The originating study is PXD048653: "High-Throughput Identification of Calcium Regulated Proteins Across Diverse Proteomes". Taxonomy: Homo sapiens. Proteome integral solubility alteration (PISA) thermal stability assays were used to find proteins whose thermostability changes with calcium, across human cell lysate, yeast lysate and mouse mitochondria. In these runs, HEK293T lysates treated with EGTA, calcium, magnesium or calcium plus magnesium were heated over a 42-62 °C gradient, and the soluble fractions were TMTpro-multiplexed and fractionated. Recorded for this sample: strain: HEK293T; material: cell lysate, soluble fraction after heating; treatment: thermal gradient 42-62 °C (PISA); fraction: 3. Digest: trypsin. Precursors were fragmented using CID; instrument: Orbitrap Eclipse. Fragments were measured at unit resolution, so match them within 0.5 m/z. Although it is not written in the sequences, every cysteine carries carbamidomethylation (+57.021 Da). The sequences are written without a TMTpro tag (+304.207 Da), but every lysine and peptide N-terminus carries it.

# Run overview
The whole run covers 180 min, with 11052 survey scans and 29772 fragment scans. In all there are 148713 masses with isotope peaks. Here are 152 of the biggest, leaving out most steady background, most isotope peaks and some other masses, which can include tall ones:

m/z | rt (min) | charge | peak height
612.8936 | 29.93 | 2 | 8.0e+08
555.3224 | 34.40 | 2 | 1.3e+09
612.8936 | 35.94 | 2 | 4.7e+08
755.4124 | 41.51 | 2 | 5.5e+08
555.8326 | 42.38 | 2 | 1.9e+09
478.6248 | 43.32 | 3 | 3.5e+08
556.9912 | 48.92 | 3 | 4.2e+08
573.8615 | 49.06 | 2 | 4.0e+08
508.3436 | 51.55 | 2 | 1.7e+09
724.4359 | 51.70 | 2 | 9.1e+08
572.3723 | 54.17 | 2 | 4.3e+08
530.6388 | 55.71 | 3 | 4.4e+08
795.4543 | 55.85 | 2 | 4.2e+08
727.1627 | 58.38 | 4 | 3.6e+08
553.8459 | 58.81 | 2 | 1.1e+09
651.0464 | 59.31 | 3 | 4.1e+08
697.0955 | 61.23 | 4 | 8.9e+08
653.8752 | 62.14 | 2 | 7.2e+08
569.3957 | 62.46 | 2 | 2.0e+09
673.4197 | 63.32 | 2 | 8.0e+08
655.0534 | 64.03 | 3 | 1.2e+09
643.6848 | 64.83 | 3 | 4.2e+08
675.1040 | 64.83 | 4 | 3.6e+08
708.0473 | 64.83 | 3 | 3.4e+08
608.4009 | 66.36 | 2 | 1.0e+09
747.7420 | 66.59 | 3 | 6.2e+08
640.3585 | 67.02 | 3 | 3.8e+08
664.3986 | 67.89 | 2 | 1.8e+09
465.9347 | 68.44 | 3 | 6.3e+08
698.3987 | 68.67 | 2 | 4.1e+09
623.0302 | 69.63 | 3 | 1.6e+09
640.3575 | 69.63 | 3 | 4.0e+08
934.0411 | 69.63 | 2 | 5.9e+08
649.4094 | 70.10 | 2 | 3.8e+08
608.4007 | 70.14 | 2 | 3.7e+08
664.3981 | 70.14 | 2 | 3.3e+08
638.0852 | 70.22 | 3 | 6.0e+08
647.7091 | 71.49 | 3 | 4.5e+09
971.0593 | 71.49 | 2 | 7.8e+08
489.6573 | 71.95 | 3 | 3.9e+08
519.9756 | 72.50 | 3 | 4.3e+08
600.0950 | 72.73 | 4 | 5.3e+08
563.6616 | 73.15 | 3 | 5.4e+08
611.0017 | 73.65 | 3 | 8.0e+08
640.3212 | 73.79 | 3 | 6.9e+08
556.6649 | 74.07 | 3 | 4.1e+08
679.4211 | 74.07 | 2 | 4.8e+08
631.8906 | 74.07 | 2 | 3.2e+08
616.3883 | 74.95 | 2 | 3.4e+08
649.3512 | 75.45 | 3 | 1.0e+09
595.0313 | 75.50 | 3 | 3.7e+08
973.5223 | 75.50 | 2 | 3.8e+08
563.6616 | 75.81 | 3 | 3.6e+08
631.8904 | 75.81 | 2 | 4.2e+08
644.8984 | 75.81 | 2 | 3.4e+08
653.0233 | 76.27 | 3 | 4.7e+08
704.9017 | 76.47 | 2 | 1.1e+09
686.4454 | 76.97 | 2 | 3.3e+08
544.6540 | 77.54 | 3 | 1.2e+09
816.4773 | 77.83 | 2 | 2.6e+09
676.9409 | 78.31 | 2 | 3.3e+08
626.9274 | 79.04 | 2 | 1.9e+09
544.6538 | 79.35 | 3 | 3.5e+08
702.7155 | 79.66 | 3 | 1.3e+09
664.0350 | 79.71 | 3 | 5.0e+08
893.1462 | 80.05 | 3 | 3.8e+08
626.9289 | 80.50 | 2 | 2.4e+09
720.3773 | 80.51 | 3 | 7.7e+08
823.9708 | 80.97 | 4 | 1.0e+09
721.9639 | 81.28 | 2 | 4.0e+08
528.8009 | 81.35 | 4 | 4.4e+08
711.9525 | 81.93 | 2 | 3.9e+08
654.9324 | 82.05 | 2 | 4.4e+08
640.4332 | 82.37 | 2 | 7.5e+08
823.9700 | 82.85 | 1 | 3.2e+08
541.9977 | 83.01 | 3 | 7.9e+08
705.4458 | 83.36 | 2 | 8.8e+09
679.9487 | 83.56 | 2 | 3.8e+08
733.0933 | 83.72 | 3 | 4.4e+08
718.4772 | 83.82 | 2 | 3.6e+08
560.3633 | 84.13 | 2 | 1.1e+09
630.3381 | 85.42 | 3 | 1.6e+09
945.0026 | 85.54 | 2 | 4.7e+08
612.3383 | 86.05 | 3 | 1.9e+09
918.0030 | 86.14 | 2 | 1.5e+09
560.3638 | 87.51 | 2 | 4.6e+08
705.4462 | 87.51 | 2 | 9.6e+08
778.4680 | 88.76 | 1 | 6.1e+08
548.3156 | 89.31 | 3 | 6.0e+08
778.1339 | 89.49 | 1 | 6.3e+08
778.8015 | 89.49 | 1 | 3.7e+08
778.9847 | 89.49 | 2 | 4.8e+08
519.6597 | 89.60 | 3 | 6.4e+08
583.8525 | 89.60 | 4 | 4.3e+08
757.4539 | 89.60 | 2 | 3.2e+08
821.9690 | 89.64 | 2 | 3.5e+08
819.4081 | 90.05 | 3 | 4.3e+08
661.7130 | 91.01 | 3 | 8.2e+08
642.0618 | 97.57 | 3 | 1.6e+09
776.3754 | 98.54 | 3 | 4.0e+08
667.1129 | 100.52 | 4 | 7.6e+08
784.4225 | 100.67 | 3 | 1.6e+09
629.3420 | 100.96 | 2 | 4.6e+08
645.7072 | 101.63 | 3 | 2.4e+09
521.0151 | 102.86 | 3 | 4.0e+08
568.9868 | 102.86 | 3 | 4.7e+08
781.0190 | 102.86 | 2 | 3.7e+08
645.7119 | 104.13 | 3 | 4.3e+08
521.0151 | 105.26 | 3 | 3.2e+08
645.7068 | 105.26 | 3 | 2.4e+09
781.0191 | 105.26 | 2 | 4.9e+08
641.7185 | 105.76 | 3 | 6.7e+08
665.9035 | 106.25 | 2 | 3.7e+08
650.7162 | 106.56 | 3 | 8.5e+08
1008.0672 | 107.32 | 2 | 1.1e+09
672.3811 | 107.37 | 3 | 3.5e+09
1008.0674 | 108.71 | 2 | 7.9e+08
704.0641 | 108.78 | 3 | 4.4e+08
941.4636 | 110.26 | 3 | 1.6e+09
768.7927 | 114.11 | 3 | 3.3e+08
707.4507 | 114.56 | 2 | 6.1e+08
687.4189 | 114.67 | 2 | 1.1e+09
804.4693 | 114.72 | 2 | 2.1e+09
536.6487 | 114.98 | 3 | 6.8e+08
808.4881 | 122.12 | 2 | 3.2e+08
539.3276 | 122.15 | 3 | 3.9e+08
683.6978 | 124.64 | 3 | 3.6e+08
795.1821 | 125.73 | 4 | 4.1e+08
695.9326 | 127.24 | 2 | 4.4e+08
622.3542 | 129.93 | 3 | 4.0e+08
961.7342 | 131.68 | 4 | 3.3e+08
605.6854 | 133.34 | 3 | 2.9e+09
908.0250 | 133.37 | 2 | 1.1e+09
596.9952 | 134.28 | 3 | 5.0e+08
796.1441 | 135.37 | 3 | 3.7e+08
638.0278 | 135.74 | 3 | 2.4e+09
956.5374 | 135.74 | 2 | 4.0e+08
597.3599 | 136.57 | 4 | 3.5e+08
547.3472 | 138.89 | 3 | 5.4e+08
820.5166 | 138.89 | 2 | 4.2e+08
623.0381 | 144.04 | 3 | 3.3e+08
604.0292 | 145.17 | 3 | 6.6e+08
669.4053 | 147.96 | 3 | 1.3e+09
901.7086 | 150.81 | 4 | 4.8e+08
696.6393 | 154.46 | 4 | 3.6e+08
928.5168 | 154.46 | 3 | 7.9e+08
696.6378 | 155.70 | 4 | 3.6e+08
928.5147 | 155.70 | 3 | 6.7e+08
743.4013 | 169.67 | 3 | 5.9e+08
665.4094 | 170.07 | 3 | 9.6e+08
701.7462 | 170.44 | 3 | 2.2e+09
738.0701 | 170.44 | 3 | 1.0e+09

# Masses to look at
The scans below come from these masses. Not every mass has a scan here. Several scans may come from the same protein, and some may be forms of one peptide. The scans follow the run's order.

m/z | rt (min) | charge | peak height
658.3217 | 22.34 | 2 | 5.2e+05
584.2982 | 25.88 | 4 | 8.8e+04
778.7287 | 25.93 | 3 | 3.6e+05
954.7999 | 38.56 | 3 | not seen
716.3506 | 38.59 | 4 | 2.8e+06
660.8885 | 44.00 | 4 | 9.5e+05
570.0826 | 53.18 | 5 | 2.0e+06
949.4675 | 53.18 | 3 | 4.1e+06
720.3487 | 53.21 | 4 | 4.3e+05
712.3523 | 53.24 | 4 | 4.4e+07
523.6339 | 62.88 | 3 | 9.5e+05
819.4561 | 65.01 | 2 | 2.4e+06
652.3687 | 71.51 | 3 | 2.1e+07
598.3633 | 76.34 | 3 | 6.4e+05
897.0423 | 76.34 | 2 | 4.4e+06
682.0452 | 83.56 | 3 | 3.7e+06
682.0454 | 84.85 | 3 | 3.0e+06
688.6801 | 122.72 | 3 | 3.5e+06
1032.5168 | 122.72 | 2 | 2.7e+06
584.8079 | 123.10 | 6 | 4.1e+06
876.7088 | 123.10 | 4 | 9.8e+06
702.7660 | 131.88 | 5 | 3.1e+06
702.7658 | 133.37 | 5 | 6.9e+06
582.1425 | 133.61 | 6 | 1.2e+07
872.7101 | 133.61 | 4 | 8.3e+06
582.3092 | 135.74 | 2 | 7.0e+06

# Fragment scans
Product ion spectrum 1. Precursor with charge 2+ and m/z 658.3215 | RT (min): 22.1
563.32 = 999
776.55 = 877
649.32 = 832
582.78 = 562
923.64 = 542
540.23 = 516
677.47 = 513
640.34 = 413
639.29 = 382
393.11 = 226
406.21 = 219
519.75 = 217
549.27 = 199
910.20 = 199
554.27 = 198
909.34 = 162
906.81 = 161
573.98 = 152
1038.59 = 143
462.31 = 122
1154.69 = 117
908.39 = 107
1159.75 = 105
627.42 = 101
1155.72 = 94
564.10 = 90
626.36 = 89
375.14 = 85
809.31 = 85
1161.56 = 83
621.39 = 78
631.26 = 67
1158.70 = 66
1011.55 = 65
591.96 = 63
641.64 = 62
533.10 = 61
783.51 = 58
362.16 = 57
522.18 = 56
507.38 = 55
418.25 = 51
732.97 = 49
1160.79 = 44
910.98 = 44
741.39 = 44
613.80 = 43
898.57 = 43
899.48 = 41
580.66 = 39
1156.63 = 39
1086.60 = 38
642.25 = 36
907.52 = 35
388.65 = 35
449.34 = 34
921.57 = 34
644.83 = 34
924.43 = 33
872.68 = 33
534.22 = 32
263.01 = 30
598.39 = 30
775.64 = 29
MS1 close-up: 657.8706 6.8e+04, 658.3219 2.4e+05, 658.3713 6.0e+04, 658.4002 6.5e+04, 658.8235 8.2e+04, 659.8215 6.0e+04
Interpreted peaks:
* 393.11 = y4
* 540.23 = y5
* 639.29 = y6
* 809.31 = y8
* 406.21 = b1
* 507.38 = b2
* 677.47 = b4
* 776.55 = b5
* 923.64 = b6
* 1038.59 = b7
* 375.14 = y4-18
* 522.18 = y5-18
* 1154.69 = a9
* 649.32 = precursor-18^2
Proposed peptide: TTGIVM(ox)DSGD
Match confidence: 0.99
From: Actin, cytoplasmic 2 (ACTG1, P63261) (or a close relative)

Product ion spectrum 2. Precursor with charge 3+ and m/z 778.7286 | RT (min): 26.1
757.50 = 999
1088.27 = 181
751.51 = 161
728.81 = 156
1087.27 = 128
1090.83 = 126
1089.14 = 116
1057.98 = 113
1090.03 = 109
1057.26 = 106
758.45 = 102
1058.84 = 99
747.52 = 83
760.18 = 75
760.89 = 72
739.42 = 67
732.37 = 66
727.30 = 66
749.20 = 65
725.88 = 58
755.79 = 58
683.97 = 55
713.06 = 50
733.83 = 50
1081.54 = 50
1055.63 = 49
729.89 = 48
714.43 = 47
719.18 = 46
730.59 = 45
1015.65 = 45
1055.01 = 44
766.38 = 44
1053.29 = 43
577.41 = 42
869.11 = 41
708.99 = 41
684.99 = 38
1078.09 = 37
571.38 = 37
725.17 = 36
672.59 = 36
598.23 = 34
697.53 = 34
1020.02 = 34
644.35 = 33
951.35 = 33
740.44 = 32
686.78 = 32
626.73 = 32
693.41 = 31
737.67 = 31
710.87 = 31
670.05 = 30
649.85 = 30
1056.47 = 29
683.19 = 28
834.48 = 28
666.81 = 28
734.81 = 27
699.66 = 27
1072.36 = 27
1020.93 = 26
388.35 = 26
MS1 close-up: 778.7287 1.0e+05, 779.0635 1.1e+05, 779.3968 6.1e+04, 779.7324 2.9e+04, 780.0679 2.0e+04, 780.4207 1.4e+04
Interpreted peaks:
* 598.23 = y2
* 727.30 = y3
* 747.52 = b5
* 834.48 = b6
Proposed peptide: SNGALSTEEREEEM(ox)K
Match confidence: 0.90
From: ELKS/Rab6-interacting/CAST family member 1 (ERC1, Q8IUD2)

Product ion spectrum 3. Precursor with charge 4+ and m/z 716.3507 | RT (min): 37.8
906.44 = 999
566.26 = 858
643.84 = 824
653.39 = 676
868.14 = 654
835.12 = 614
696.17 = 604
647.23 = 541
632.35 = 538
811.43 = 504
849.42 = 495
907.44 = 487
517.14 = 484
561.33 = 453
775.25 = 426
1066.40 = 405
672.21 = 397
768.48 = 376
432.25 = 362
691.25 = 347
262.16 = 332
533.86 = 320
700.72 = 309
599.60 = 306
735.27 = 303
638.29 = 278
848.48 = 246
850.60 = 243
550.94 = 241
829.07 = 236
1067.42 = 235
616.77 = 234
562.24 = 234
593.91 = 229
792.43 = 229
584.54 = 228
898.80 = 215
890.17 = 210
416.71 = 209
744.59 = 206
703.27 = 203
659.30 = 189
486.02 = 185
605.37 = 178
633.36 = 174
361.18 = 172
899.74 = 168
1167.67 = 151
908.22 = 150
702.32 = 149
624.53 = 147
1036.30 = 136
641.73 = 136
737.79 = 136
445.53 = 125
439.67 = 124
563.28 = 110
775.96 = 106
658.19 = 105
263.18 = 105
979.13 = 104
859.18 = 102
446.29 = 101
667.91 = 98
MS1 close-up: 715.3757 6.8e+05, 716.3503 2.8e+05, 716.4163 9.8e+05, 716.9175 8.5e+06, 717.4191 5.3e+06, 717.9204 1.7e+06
Interpreted peaks:
* 262.16 = y2
* 361.18 = y3
* 432.25 = y4
* 561.33 = y5
* 632.35 = y6
* 792.43 = y7
* 849.42 = y8
* 906.44 = y9
* 1066.40 = y10
* 533.86 = y10^2
* 584.54 = y11^2
* 550.94 = b4^2
* 624.53 = b5^2
* 667.91 = b6^2
* 775.25 = b8^2
* 848.48 = b9^2
* 979.13 = b11^2
* 653.39 = b11^3
* 672.21 = b12^3
* 1036.30 = b13^2
* 691.25 = b13^3
* 811.43 = b16^3
* 835.12 = b17^3
* 868.14 = b18^3
* 890.17 = b10-18^2
* 633.36 = y6 isotope
* 850.60 = y8 isotope
* 907.44 = y9 isotope
* 1067.42 = y10 isotope
Proposed peptide: PKHEFSVDM(ox)TCGGCAEAVSR
Match confidence: 0.99
From: Copper transport protein ATOX1 (ATOX1, O00244)

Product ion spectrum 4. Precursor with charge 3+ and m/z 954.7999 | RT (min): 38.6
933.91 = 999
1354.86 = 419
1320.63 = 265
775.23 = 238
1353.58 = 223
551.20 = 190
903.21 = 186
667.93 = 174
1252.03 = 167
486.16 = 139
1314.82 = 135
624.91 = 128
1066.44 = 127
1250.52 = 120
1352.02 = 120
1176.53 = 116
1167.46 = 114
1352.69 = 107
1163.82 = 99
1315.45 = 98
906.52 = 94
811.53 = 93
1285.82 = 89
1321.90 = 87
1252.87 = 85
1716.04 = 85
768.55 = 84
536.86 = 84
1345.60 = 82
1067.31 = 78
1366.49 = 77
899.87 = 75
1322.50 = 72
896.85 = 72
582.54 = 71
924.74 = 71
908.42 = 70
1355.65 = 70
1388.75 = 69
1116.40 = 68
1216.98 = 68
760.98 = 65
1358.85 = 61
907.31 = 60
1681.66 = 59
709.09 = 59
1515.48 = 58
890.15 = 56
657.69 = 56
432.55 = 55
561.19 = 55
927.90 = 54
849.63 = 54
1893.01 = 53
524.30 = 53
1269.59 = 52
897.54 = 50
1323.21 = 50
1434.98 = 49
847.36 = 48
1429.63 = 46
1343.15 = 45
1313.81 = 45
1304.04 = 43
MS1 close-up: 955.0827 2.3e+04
Same neutral mass as scan 3, at another charge. Recurring here: that scan's b4^2, b6^2, b8^2, b16^3, y5, y8, y9 and y10.
Interpreted peaks:
* 561.19 = y5
* 849.63 = y8
* 906.52 = y9
* 1066.44 = y10
* 1167.46 = y11
* 1314.82 = y12
* 657.69 = y12^2
* 1429.63 = y13
* 551.20 = b4^2
* 667.93 = b6^2
* 775.23 = b8^2
* 1116.40 = b14^2
* 811.53 = b16^3
* 1252.03 = b17^2
* 890.15 = b10-18^2
* 1067.31 = y10 isotope
Proposed peptide: PKHEFSVDM(ox)TCGGCAEAVSR
Match confidence: 0.99
From: Copper transport protein ATOX1 (ATOX1, O00244)

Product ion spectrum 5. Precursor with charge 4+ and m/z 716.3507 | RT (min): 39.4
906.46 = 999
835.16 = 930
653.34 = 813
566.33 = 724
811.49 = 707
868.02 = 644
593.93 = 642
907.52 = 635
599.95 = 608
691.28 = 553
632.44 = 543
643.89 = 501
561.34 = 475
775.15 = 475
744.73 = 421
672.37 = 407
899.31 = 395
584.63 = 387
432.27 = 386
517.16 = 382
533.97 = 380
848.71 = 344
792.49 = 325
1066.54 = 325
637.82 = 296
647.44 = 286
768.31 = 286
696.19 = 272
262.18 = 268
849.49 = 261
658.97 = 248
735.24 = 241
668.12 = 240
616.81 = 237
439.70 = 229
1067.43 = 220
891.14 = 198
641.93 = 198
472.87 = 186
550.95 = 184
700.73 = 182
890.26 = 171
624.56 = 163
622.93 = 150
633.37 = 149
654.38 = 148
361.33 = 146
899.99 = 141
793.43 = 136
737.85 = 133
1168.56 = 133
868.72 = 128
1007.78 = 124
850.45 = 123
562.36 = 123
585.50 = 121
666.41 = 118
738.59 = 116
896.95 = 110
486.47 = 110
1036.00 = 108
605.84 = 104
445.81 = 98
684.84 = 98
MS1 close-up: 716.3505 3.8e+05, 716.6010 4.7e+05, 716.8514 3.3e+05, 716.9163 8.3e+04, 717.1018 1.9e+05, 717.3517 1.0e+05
The same precursor as scan 3, but 2 min later. Recurring here: that scan's y5, y6, y7, y8, y9, y10, y10^2 and y11^2.
Interpreted peaks:
* 262.18 = y2
* 361.33 = y3
* 432.27 = y4
* 561.34 = y5
* 632.44 = y6
* 792.49 = y7
* 849.49 = y8
* 906.46 = y9
* 1066.54 = y10
* 533.97 = y10^2
* 584.63 = y11^2
* 486.47 = b3^2
* 550.95 = b4^2
* 624.56 = b5^2
* 668.12 = b6^2
* 775.15 = b8^2
* 848.71 = b9^2
* 899.31 = b10^2
* 599.95 = b10^3
* 653.34 = b11^3
* 1007.78 = b12^2
* 672.37 = b12^3
* 1036.00 = b13^2
* 691.28 = b13^3
* 744.73 = b14^3
* 811.49 = b16^3
* 835.16 = b17^3
* 868.02 = b18^3
* 890.26 = b10-18^2
* 562.36 = y5 isotope
* 633.37 = y6 isotope
* 793.43 = y7 isotope
* 850.45 = y8 isotope
* 907.52 = y9 isotope
* 1067.43 = y10 isotope
Proposed peptide: PKHEFSVDM(ox)TCGGCAEAVSR
Match confidence: 0.99
From: Copper transport protein ATOX1 (ATOX1, O00244)

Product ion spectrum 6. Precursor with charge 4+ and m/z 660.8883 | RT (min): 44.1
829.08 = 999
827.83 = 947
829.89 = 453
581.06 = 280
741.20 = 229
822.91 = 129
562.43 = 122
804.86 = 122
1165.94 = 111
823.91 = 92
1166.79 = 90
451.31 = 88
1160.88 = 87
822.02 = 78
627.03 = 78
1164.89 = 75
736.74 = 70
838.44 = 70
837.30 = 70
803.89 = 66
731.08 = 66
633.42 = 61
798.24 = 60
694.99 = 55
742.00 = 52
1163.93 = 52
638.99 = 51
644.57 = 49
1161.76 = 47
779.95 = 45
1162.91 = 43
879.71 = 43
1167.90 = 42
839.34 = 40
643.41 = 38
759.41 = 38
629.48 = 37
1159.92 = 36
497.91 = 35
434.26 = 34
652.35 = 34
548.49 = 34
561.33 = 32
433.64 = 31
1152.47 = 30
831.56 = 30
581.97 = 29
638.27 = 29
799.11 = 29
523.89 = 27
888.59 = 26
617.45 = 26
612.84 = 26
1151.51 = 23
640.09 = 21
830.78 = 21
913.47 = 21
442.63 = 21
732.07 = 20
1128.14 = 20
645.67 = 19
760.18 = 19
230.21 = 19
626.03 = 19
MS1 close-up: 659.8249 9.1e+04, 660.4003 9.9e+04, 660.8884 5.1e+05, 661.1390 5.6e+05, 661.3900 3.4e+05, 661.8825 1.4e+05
Interpreted peaks:
* 451.31 = y1
* 1160.88 = y4
* 581.06 = y4^2
* 694.99 = y6^2
* 759.41 = y7^2
* 562.43 = b4^2
* 627.03 = b5^2
* 741.20 = b7^2
* 1161.76 = y4 isotope
Proposed peptide: EKQEEIDNYKK
Match confidence: 0.99
From: ELKS/Rab6-interacting/CAST family member 1 (ERC1, Q8IUD2)

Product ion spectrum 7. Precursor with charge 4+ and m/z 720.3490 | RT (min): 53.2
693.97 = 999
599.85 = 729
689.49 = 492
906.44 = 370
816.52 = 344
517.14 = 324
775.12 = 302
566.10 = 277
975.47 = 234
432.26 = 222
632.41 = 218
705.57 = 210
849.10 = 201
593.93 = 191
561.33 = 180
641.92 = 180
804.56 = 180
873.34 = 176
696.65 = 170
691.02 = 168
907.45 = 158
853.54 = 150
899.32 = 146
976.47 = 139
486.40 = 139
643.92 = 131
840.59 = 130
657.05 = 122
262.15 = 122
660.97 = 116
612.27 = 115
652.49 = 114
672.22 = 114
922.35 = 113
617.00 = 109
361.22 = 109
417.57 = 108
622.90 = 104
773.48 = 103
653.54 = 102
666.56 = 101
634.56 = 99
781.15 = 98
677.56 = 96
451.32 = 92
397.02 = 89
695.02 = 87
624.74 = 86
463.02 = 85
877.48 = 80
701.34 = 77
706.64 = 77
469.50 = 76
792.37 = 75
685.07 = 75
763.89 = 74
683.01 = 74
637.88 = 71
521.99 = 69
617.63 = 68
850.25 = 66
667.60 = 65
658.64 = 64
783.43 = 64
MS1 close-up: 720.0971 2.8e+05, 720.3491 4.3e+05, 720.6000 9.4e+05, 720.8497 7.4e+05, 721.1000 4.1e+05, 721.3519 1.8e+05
Interpreted peaks: -
Proposed peptide: not identified

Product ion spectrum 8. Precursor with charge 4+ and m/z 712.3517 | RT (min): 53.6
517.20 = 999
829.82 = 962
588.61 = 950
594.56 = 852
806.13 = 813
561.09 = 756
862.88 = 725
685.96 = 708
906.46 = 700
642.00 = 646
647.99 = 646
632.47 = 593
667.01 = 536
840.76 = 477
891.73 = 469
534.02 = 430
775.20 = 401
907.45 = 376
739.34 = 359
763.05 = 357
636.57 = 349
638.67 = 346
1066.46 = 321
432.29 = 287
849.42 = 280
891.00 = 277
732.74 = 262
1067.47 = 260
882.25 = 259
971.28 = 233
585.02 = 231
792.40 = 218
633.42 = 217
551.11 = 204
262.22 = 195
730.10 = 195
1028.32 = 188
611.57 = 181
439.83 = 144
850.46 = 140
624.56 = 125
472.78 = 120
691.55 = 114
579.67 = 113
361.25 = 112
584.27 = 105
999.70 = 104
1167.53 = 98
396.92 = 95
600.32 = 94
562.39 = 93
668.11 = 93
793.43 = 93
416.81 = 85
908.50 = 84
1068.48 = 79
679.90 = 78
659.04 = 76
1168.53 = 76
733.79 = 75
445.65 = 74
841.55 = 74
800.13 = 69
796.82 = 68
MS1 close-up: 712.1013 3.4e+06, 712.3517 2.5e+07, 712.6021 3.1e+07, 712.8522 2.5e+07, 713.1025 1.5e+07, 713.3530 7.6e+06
Relative to scan 3, this peptide measures about 16.00 Da lighter. The peaks in common include that scan's y4, y6, y7, y8, y9, y10, y10^2 and y11^2. Moved by the same mass, divided by the ion's charge: scan 3's b9^2 to 840.76, b11^2 to 971.28, b11^3 to 647.99, b12^3 to 667.01, b13^2 to 1028.32.
Interpreted peaks:
* 262.22 = y2
* 361.25 = y3
* 432.29 = y4
* 632.47 = y6
* 792.40 = y7
* 396.92 = y7^2
* 849.42 = y8
* 906.46 = y9
* 1066.46 = y10
* 534.02 = y10^2
* 1167.53 = y11
* 584.27 = y11^2
* 551.11 = b4^2
* 624.56 = b5^2
* 775.20 = b8^2
* 840.76 = b9^2
* 891.00 = b10^2
* 594.56 = b10^3
* 971.28 = b11^2
* 647.99 = b11^3
* 999.70 = b12^2
* 667.01 = b12^3
* 1028.32 = b13^2
* 685.96 = b13^3
* 739.34 = b14^3
* 763.05 = b15^3
* 806.13 = b16^3
* 829.82 = b17^3
* 882.25 = b10-18^2
* 633.42 = y6 isotope
* 793.43 = y7 isotope
* 850.46 = y8 isotope
* 907.45 = y9 isotope
* 1067.47 = y10 isotope
* 1168.53 = y11 isotope
Proposed peptide: PKHEFSVDMTCGGCAEAVSR
Match confidence: 0.99
From: Copper transport protein ATOX1 (ATOX1, O00244)

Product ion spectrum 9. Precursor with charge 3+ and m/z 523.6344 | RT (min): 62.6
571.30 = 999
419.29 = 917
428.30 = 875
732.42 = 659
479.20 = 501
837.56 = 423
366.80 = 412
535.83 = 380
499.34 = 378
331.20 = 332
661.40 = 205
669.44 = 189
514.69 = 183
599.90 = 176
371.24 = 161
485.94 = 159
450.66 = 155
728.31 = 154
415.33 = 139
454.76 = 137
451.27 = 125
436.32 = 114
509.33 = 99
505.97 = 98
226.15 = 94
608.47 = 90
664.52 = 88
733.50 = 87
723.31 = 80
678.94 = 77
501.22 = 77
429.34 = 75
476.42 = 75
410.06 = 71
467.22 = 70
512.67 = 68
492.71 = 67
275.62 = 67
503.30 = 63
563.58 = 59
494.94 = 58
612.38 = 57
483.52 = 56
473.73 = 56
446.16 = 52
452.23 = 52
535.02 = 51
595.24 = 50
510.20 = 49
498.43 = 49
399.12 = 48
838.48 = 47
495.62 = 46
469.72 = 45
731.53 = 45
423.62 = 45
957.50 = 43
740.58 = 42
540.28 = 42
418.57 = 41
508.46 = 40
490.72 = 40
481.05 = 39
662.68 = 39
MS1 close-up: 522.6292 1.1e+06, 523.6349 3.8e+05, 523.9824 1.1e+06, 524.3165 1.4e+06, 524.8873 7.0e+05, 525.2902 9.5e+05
Interpreted peaks:
* 371.24 = y3
* 428.30 = y4
* 499.34 = y5
* 612.38 = y6
* 669.44 = y7
* 740.58 = y8
* 837.56 = y9
* 419.29 = y9^2
* 454.76 = y10^2
* 436.32 = b1
* 661.40 = b3
* 331.20 = b3^2
* 732.42 = b4
* 366.80 = b4^2
* 415.33 = b5^2
* 450.66 = b6^2
* 957.50 = b7
* 479.20 = b7^2
* 535.83 = b8^2
* 571.30 = b9^2
* 599.90 = b10^2
* 429.34 = y4 isotope
* 733.50 = b4 isotope
* 838.48 = y9 isotope
Proposed peptide: MPQAPAGLAGPVR
Match confidence: 0.99
From: Small nuclear ribonucleoprotein-associated proteins B and B' (SNRPB, P14678)

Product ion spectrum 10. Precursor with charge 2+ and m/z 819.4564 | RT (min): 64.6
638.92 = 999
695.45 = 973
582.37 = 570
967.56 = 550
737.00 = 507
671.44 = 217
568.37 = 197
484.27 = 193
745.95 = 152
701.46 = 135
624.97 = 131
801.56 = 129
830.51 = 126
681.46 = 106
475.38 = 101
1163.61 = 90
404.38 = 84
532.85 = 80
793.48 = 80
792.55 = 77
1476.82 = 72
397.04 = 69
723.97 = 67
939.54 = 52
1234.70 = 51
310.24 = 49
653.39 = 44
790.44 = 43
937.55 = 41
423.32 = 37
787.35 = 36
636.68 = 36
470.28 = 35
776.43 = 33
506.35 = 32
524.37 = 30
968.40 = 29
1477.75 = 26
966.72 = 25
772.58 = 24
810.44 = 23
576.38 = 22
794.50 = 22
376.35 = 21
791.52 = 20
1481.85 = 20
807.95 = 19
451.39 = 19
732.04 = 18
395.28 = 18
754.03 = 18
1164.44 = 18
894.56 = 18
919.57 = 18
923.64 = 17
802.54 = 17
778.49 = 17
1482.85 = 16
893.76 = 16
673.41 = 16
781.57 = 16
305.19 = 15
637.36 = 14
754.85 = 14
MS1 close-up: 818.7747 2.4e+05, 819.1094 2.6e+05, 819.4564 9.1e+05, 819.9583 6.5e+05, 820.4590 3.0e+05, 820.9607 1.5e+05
Interpreted peaks:
* 671.44 = y6
* 937.55 = y8
* 1163.61 = y10
* 1234.70 = y11
* 404.38 = b1
* 701.46 = b4
* 830.51 = b5
* 967.56 = b6
* 484.27 = b6^2
* 532.85 = b7^2
* 638.92 = b9^2
* 695.45 = b10^2
* 745.95 = b11^2
* 653.39 = y6-18
* 790.44 = y7-18
* 919.57 = y8-18
* 737.00 = b11-18^2
* 376.35 = a1
* 939.54 = a6
* 475.38 = b2 or y4
* 582.37 = y10^2 or b8^2
* 810.44 = precursor-18^2
* 791.52 = y7-18 isotope
* 968.40 = b6 isotope
* 1164.44 = y10 isotope
Proposed peptide: VAPEEHPVLLTE
Match confidence: 0.99
From: Actin, cytoplasmic 2 (ACTG1, P63261) (or a close relative)

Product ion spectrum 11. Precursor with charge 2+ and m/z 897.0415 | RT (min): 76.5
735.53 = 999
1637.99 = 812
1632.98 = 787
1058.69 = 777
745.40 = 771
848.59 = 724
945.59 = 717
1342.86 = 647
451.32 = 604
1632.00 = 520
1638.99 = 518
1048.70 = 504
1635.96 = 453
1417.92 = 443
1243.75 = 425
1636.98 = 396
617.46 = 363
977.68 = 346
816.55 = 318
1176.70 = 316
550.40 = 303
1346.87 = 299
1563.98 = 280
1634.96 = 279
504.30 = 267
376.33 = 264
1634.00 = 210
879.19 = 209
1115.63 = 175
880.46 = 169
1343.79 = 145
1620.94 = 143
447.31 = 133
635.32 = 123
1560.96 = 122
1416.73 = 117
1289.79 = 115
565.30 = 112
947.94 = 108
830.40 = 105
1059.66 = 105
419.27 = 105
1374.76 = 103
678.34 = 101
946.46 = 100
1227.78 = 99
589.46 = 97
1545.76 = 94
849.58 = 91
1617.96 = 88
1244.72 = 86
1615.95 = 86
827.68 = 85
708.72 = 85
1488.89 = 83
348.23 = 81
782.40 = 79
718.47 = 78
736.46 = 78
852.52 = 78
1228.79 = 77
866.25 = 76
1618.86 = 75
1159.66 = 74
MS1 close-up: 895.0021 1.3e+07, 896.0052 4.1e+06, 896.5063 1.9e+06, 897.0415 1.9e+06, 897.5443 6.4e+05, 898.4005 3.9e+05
Interpreted peaks:
* 451.32 = y1
* 550.40 = y2
* 735.53 = y4
* 848.59 = y5
* 977.68 = y6
* 1048.70 = y7
* 1176.70 = y8
* 1289.79 = y9
* 1346.87 = y10
* 1417.92 = y11
* 376.33 = b1
* 447.31 = b2
* 504.30 = b3
* 617.46 = b4
* 745.40 = b5
* 816.55 = b6
* 945.59 = b7
* 1058.69 = b8
* 1115.63 = b9
* 1243.75 = b10
* 1342.86 = b11
* 718.47 = y4-17
* 1159.66 = y8-17
* 348.23 = a1
* 419.27 = a2
* 589.46 = a4
* 736.46 = y4 isotope
* 849.58 = y5 isotope
* 946.46 = b7 isotope
* 1059.66 = b8 isotope
* 1244.72 = b10 isotope
* 1343.79 = b11 isotope
Proposed peptide: AAGLQAEIGQVK
Match confidence: 0.99
From: ELKS/Rab6-interacting/CAST family member 1 (ERC1, Q8IUD2)

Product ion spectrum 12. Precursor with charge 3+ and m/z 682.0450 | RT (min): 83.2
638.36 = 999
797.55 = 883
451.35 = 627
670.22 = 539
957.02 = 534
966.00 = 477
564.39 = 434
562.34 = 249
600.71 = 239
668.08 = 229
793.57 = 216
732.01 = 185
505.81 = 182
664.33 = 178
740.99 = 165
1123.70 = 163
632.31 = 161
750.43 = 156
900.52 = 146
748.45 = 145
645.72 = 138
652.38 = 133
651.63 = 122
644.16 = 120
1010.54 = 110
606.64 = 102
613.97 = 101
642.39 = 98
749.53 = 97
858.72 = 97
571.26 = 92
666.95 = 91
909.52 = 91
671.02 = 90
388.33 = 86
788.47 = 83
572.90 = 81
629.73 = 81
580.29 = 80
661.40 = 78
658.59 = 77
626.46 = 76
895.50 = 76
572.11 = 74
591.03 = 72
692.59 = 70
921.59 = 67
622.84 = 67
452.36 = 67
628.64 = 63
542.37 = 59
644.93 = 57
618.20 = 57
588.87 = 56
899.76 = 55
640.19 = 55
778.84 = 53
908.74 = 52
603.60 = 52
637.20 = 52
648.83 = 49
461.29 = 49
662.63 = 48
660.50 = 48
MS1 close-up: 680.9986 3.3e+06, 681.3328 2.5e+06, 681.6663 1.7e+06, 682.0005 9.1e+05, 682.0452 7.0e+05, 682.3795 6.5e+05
Interpreted peaks:
* 451.35 = y1
* 564.39 = y2
* 692.59 = y3
* 793.57 = y4
* 921.59 = y5
* 461.29 = y5^2
* 648.83 = y8^2
* 748.45 = b4
* 895.50 = b5
* 1010.54 = b6
* 505.81 = b6^2
* 1123.70 = b7
* 562.34 = b7^2
* 626.46 = b8^2
* 740.99 = b10^2
* 797.55 = b11^2
* 668.08 = b9-18^2
* 732.01 = b10-18^2
* 788.47 = b11-18^2
* 452.36 = y1 isotope
Proposed peptide: DNTIM(ox)DLQTQLK
Match confidence: 0.99
From: ELKS/Rab6-interacting/CAST family member 1 (ERC1, Q8IUD2)

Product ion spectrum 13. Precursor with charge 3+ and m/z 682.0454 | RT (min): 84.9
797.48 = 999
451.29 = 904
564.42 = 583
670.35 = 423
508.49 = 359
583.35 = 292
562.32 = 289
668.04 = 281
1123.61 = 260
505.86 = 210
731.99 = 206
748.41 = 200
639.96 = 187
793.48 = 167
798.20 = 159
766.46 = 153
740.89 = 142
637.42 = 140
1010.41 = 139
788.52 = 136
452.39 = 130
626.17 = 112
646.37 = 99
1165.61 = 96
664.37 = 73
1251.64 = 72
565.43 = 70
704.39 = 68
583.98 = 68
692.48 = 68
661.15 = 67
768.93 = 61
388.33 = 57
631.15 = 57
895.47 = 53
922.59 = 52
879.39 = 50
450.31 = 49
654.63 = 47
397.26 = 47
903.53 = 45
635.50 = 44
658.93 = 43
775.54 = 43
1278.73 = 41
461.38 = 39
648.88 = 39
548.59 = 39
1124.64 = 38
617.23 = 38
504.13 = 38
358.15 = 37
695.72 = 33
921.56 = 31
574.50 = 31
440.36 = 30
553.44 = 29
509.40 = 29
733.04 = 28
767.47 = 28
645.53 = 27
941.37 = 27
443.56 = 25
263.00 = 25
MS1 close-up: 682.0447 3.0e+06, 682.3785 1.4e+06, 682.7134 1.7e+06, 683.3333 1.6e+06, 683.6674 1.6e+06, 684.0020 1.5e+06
Same precursor as scan 12, but 2 min later. The peaks in common include that scan's b11^2, y1, y2, y3, y4, y5, y5^2 and y8^2.
Interpreted peaks:
* 451.29 = y1
* 564.42 = y2
* 692.48 = y3
* 793.48 = y4
* 397.26 = y4^2
* 921.56 = y5
* 461.38 = y5^2
* 648.88 = y8^2
* 748.41 = b4
* 895.47 = b5
* 1010.41 = b6
* 505.86 = b6^2
* 1123.61 = b7
* 562.32 = b7^2
* 1251.64 = b8
* 626.17 = b8^2
* 740.89 = b10^2
* 797.48 = b11^2
* 775.54 = y4-18
* 903.53 = y5-18
* 1278.73 = y8-18
* 639.96 = y8-18^2
* 668.04 = b9-18^2
* 731.99 = b10-18^2
* 788.52 = b11-18^2
* 452.39 = y1 isotope
* 565.43 = y2 isotope
* 1124.64 = b7 isotope
Proposed peptide: DNTIM(ox)DLQTQLK
Match confidence: 0.99
From: ELKS/Rab6-interacting/CAST family member 1 (ERC1, Q8IUD2)

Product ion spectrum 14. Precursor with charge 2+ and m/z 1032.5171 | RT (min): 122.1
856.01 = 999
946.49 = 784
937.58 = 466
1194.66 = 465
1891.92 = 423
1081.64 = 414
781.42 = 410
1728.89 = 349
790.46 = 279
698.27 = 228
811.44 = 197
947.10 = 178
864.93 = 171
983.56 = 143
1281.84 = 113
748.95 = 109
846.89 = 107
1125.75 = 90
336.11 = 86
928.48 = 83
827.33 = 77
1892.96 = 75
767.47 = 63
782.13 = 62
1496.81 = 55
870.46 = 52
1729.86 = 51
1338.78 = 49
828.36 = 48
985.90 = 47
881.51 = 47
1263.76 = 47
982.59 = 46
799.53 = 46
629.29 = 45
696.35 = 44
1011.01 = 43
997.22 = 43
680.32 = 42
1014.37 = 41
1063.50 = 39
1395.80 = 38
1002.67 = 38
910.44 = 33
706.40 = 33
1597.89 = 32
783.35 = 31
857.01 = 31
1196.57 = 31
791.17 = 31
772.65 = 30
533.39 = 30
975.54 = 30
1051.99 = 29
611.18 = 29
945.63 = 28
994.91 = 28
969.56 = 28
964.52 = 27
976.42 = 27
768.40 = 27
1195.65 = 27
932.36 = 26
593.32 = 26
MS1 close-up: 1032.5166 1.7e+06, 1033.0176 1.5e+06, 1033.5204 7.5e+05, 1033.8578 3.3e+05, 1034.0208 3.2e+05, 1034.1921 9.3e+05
Interpreted peaks:
* 336.11 = y3
* 870.46 = y9
* 983.56 = y10
* 533.39 = b2
* 696.35 = b3
* 767.47 = b4
* 881.51 = b5
* 982.59 = b6
* 1081.64 = b7
* 1194.66 = b8
* 1281.84 = b9
* 1338.78 = b10
* 1395.80 = b11
* 1496.81 = b12
* 1597.89 = b13
* 1728.89 = b14
* 1891.92 = b15
* 964.52 = b6-18
* 1063.50 = b7-18
* 1263.76 = b9-18
* 768.40 = b4 isotope
* 1195.65 = b8 isotope
* 1729.86 = b14 isotope
* 1892.96 = b15 isotope
Proposed peptide: DLYANTVLSGGTTMYPG
Match confidence: 0.99
From: Actin, cytoplasmic 2 (ACTG1, P63261) (or a close relative)

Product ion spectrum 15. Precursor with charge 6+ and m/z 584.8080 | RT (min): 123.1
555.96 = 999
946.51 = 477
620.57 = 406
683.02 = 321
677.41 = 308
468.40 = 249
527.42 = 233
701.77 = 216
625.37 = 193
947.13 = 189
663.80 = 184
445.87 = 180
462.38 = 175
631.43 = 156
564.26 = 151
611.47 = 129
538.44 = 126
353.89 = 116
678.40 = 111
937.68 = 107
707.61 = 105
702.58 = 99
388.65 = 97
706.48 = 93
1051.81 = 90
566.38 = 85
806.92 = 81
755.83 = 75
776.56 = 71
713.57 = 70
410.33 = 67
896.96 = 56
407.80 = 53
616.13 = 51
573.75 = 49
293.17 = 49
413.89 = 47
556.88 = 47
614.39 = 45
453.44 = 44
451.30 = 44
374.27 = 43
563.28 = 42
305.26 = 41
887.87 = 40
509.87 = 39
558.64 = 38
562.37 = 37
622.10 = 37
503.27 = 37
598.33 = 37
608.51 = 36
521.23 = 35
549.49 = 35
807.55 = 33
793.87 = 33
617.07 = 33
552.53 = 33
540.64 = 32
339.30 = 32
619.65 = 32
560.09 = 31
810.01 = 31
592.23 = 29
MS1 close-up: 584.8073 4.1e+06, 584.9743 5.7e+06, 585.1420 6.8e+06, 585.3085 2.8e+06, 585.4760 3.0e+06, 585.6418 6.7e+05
Interpreted peaks:
* 706.48 = y6
* 353.89 = y6^2
* 445.87 = y8^2
* 527.42 = y9^2
* 555.96 = y10^2
* 620.57 = y11^2
* 806.92 = y14^2
* 564.26 = b3
* 677.41 = b4
* 776.56 = b5
* 462.38 = b6^2
* 896.96 = b15^2
* 946.51 = b16^2
* 1051.81 = b18^2
* 678.40 = b4 isotope
Proposed peptide: TTGIVM(ox)DSGDGVTHTVPIYEGYALPHAILR
Match confidence: 0.90
From: Actin, cytoplasmic 2 (ACTG1, P63261) (or a close relative)

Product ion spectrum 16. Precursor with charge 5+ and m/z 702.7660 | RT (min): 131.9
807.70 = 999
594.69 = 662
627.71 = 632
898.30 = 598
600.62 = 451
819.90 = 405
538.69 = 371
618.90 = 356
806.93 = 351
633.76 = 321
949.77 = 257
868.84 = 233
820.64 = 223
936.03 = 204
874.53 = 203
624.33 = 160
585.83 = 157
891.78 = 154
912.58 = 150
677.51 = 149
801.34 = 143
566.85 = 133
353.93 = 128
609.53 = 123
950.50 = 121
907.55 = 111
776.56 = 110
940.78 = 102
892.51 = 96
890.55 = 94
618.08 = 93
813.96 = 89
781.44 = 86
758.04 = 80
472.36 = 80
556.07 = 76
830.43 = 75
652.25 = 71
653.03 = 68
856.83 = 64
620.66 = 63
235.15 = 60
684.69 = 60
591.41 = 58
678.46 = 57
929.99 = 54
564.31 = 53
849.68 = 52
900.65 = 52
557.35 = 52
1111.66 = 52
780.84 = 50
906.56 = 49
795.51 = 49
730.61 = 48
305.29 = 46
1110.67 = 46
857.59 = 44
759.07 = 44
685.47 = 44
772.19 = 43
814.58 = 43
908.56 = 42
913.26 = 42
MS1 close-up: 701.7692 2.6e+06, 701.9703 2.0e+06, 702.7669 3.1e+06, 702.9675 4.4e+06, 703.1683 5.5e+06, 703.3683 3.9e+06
Interpreted peaks: -
Proposed peptide: not identified

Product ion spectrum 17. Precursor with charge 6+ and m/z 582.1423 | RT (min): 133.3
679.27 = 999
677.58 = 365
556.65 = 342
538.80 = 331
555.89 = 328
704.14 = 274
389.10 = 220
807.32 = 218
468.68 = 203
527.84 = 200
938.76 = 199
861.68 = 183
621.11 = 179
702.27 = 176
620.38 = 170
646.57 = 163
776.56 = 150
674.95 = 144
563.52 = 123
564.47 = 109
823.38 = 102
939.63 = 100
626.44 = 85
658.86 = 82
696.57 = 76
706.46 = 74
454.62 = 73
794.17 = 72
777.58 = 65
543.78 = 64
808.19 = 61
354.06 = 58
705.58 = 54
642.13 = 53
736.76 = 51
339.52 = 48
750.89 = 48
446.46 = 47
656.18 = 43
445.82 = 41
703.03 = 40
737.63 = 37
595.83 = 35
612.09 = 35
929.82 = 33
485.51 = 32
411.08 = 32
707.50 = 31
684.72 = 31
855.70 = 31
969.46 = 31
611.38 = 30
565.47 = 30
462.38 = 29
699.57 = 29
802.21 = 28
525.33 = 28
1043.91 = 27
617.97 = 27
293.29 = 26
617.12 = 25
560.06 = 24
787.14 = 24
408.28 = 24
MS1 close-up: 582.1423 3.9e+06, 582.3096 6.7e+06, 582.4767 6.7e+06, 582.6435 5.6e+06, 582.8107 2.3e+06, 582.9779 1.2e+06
Against scan 15, the neutral mass is about 15.99 Da lighter. Recurring here: that scan's b4, b5, y6, y10^2, y11^2 and y14^2. Shifted by that mass, divided by the ion's charge: that scan's b16^2 to 938.76.
Interpreted peaks:
* 706.46 = y6
* 555.89 = y10^2
* 620.38 = y11^2
* 702.27 = y12^2
* 807.32 = y14^2
* 677.58 = b4
* 776.56 = b5
* 389.10 = b5^2
* 938.76 = b16^2
* 707.50 = y6 isotope
* 777.58 = b5 isotope
Proposed peptide: TTGIVMDSGDGVTHTVPIYEGYALPHAILR
Match confidence: 0.90
From: Actin, cytoplasmic 2 (ACTG1, P63261) (or a close relative)

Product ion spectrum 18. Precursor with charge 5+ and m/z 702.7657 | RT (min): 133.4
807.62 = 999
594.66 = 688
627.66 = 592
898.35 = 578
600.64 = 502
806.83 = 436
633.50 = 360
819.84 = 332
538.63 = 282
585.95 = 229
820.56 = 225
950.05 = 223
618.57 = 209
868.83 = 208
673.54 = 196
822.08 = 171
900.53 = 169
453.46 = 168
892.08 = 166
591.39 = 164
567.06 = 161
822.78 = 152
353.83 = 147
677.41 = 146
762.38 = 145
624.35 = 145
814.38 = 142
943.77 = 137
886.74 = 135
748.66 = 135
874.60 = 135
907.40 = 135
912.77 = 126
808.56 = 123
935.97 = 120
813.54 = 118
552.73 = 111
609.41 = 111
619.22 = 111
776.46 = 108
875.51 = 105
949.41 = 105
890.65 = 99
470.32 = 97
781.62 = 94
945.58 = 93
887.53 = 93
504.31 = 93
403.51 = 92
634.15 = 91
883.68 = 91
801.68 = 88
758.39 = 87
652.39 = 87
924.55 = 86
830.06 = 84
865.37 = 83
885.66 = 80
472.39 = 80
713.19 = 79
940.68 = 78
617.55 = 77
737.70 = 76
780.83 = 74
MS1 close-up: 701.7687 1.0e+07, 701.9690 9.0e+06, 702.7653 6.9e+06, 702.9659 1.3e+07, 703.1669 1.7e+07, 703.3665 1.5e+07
Interpreted peaks:
* 472.39 = y4
* 609.41 = y5
* 890.65 = y8
* 677.41 = b4
* 776.46 = b5
* 780.83 = b13^2
* 949.41 = b16^2
* 591.39 = y5-18
* 940.68 = b16-18^2
* 758.39 = b5-18 or y13^2
* 907.40 = b6 or y16^2
Proposed peptide: TTGIVMDSGDGVTHTVPIYEGYALPHAILR and a sodium ion in place of a proton (+21.982 Da), position not fixed by the fragments
Match confidence: 0.40
From: Actin, cytoplasmic 2 (ACTG1, P63261) (or a close relative), if the peptide is right

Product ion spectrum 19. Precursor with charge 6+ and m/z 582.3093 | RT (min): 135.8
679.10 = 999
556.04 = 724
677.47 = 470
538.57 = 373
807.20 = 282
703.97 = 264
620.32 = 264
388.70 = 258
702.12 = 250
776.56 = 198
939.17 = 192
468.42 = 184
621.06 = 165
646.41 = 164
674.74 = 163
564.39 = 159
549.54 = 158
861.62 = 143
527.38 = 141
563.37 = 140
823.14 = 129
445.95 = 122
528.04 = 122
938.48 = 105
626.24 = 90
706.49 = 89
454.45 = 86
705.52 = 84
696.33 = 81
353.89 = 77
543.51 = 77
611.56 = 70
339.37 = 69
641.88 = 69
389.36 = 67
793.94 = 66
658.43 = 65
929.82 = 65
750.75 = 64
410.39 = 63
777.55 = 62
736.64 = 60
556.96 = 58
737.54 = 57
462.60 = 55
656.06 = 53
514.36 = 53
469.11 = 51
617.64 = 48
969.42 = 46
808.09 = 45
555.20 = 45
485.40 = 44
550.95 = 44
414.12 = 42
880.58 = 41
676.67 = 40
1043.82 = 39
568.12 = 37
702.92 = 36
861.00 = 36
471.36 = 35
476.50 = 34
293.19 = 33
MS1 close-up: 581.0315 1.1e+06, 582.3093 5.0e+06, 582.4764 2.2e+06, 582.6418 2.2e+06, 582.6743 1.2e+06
Interpreted peaks:
* 706.49 = y6
* 445.95 = y8^2
* 527.38 = y9^2
* 556.04 = y10^2
* 702.12 = y12^2
* 807.20 = y14^2
* 823.14 = y23^3
* 564.39 = b3
* 677.47 = b4
* 776.56 = b5
* 938.48 = b16^2
* 1043.82 = b18^2
* 454.45 = y4-18 or b6^2
* 777.55 = b5 isotope
Proposed peptide: TTGIVMDSGDGVTHTVPIYEGYALPHAILR at M+1
Match confidence: 0.99
From: Actin, cytoplasmic 2 (ACTG1, P63261) (or a close relative)

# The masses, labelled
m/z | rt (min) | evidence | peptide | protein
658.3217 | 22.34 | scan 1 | TTGIVM(ox)DSGD | ACTG1 (or a close relative)
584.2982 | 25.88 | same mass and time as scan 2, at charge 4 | SNGALSTEEREEEM(ox)K | ERC1
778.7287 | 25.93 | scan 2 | SNGALSTEEREEEM(ox)K | ERC1
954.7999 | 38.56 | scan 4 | PKHEFSVDM(ox)TCGGCAEAVSR | ATOX1
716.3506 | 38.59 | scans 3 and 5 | PKHEFSVDM(ox)TCGGCAEAVSR | ATOX1
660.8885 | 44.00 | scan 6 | EKQEEIDNYKK | ERC1
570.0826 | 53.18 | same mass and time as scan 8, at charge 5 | PKHEFSVDMTCGGCAEAVSR | ATOX1
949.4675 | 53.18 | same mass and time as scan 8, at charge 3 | PKHEFSVDMTCGGCAEAVSR | ATOX1
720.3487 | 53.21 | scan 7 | unassigned | -
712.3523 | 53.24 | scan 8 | PKHEFSVDMTCGGCAEAVSR | ATOX1
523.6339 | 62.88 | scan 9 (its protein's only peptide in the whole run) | MPQAPAGLAGPVR | SNRPB (rests on one peptide)
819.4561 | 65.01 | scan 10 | VAPEEHPVLLTE | ACTG1 (or a close relative)
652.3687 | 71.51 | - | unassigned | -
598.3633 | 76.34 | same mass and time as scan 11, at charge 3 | AAGLQAEIGQVK | ERC1
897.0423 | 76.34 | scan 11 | AAGLQAEIGQVK | ERC1
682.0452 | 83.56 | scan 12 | DNTIM(ox)DLQTQLK | ERC1
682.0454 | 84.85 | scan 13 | DNTIM(ox)DLQTQLK | ERC1
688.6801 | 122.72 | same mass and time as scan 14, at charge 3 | DLYANTVLSGGTTMYPG | ACTG1 (or a close relative)
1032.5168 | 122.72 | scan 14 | DLYANTVLSGGTTMYPG | ACTG1 (or a close relative)
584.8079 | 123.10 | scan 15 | TTGIVM(ox)DSGDGVTHTVPIYEGYALPHAILR | ACTG1 (or a close relative)
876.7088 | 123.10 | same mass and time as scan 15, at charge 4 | TTGIVM(ox)DSGDGVTHTVPIYEGYALPHAILR | ACTG1 (or a close relative)
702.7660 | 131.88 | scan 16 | unassigned | -
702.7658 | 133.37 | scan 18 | TTGIVMDSGDGVTHTVPIYEGYALPHAILR plus a sodium ion in place of a proton (+21.982 Da), site not determined (only a guess) | ACTG1 (or a close relative), if the peptide is right
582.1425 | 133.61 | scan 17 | TTGIVMDSGDGVTHTVPIYEGYALPHAILR | ACTG1 (or a close relative)
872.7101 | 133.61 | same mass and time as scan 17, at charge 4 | TTGIVMDSGDGVTHTVPIYEGYALPHAILR | ACTG1 (or a close relative)
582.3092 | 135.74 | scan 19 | TTGIVMDSGDGVTHTVPIYEGYALPHAILR at M+1 | ACTG1 (or a close relative)

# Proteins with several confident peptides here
- Scans 1, 10, 14, 15, 17 and 19: 4 peptides of Actin, cytoplasmic 2 (ACTG1, P63261). These scans cover residues 96-107, 148-177 and 292-308 of its 375 residues. Each could also come from a close relative. Scan 18 may belong here too.
- Scans 2, 6, 11, 12 and 13: 4 peptides of ELKS/Rab6-interacting/CAST family member 1 (ERC1, Q8IUD2). These scans cover residues 148-159, 410-424, 461-472 and 642-652 of its 1116 residues.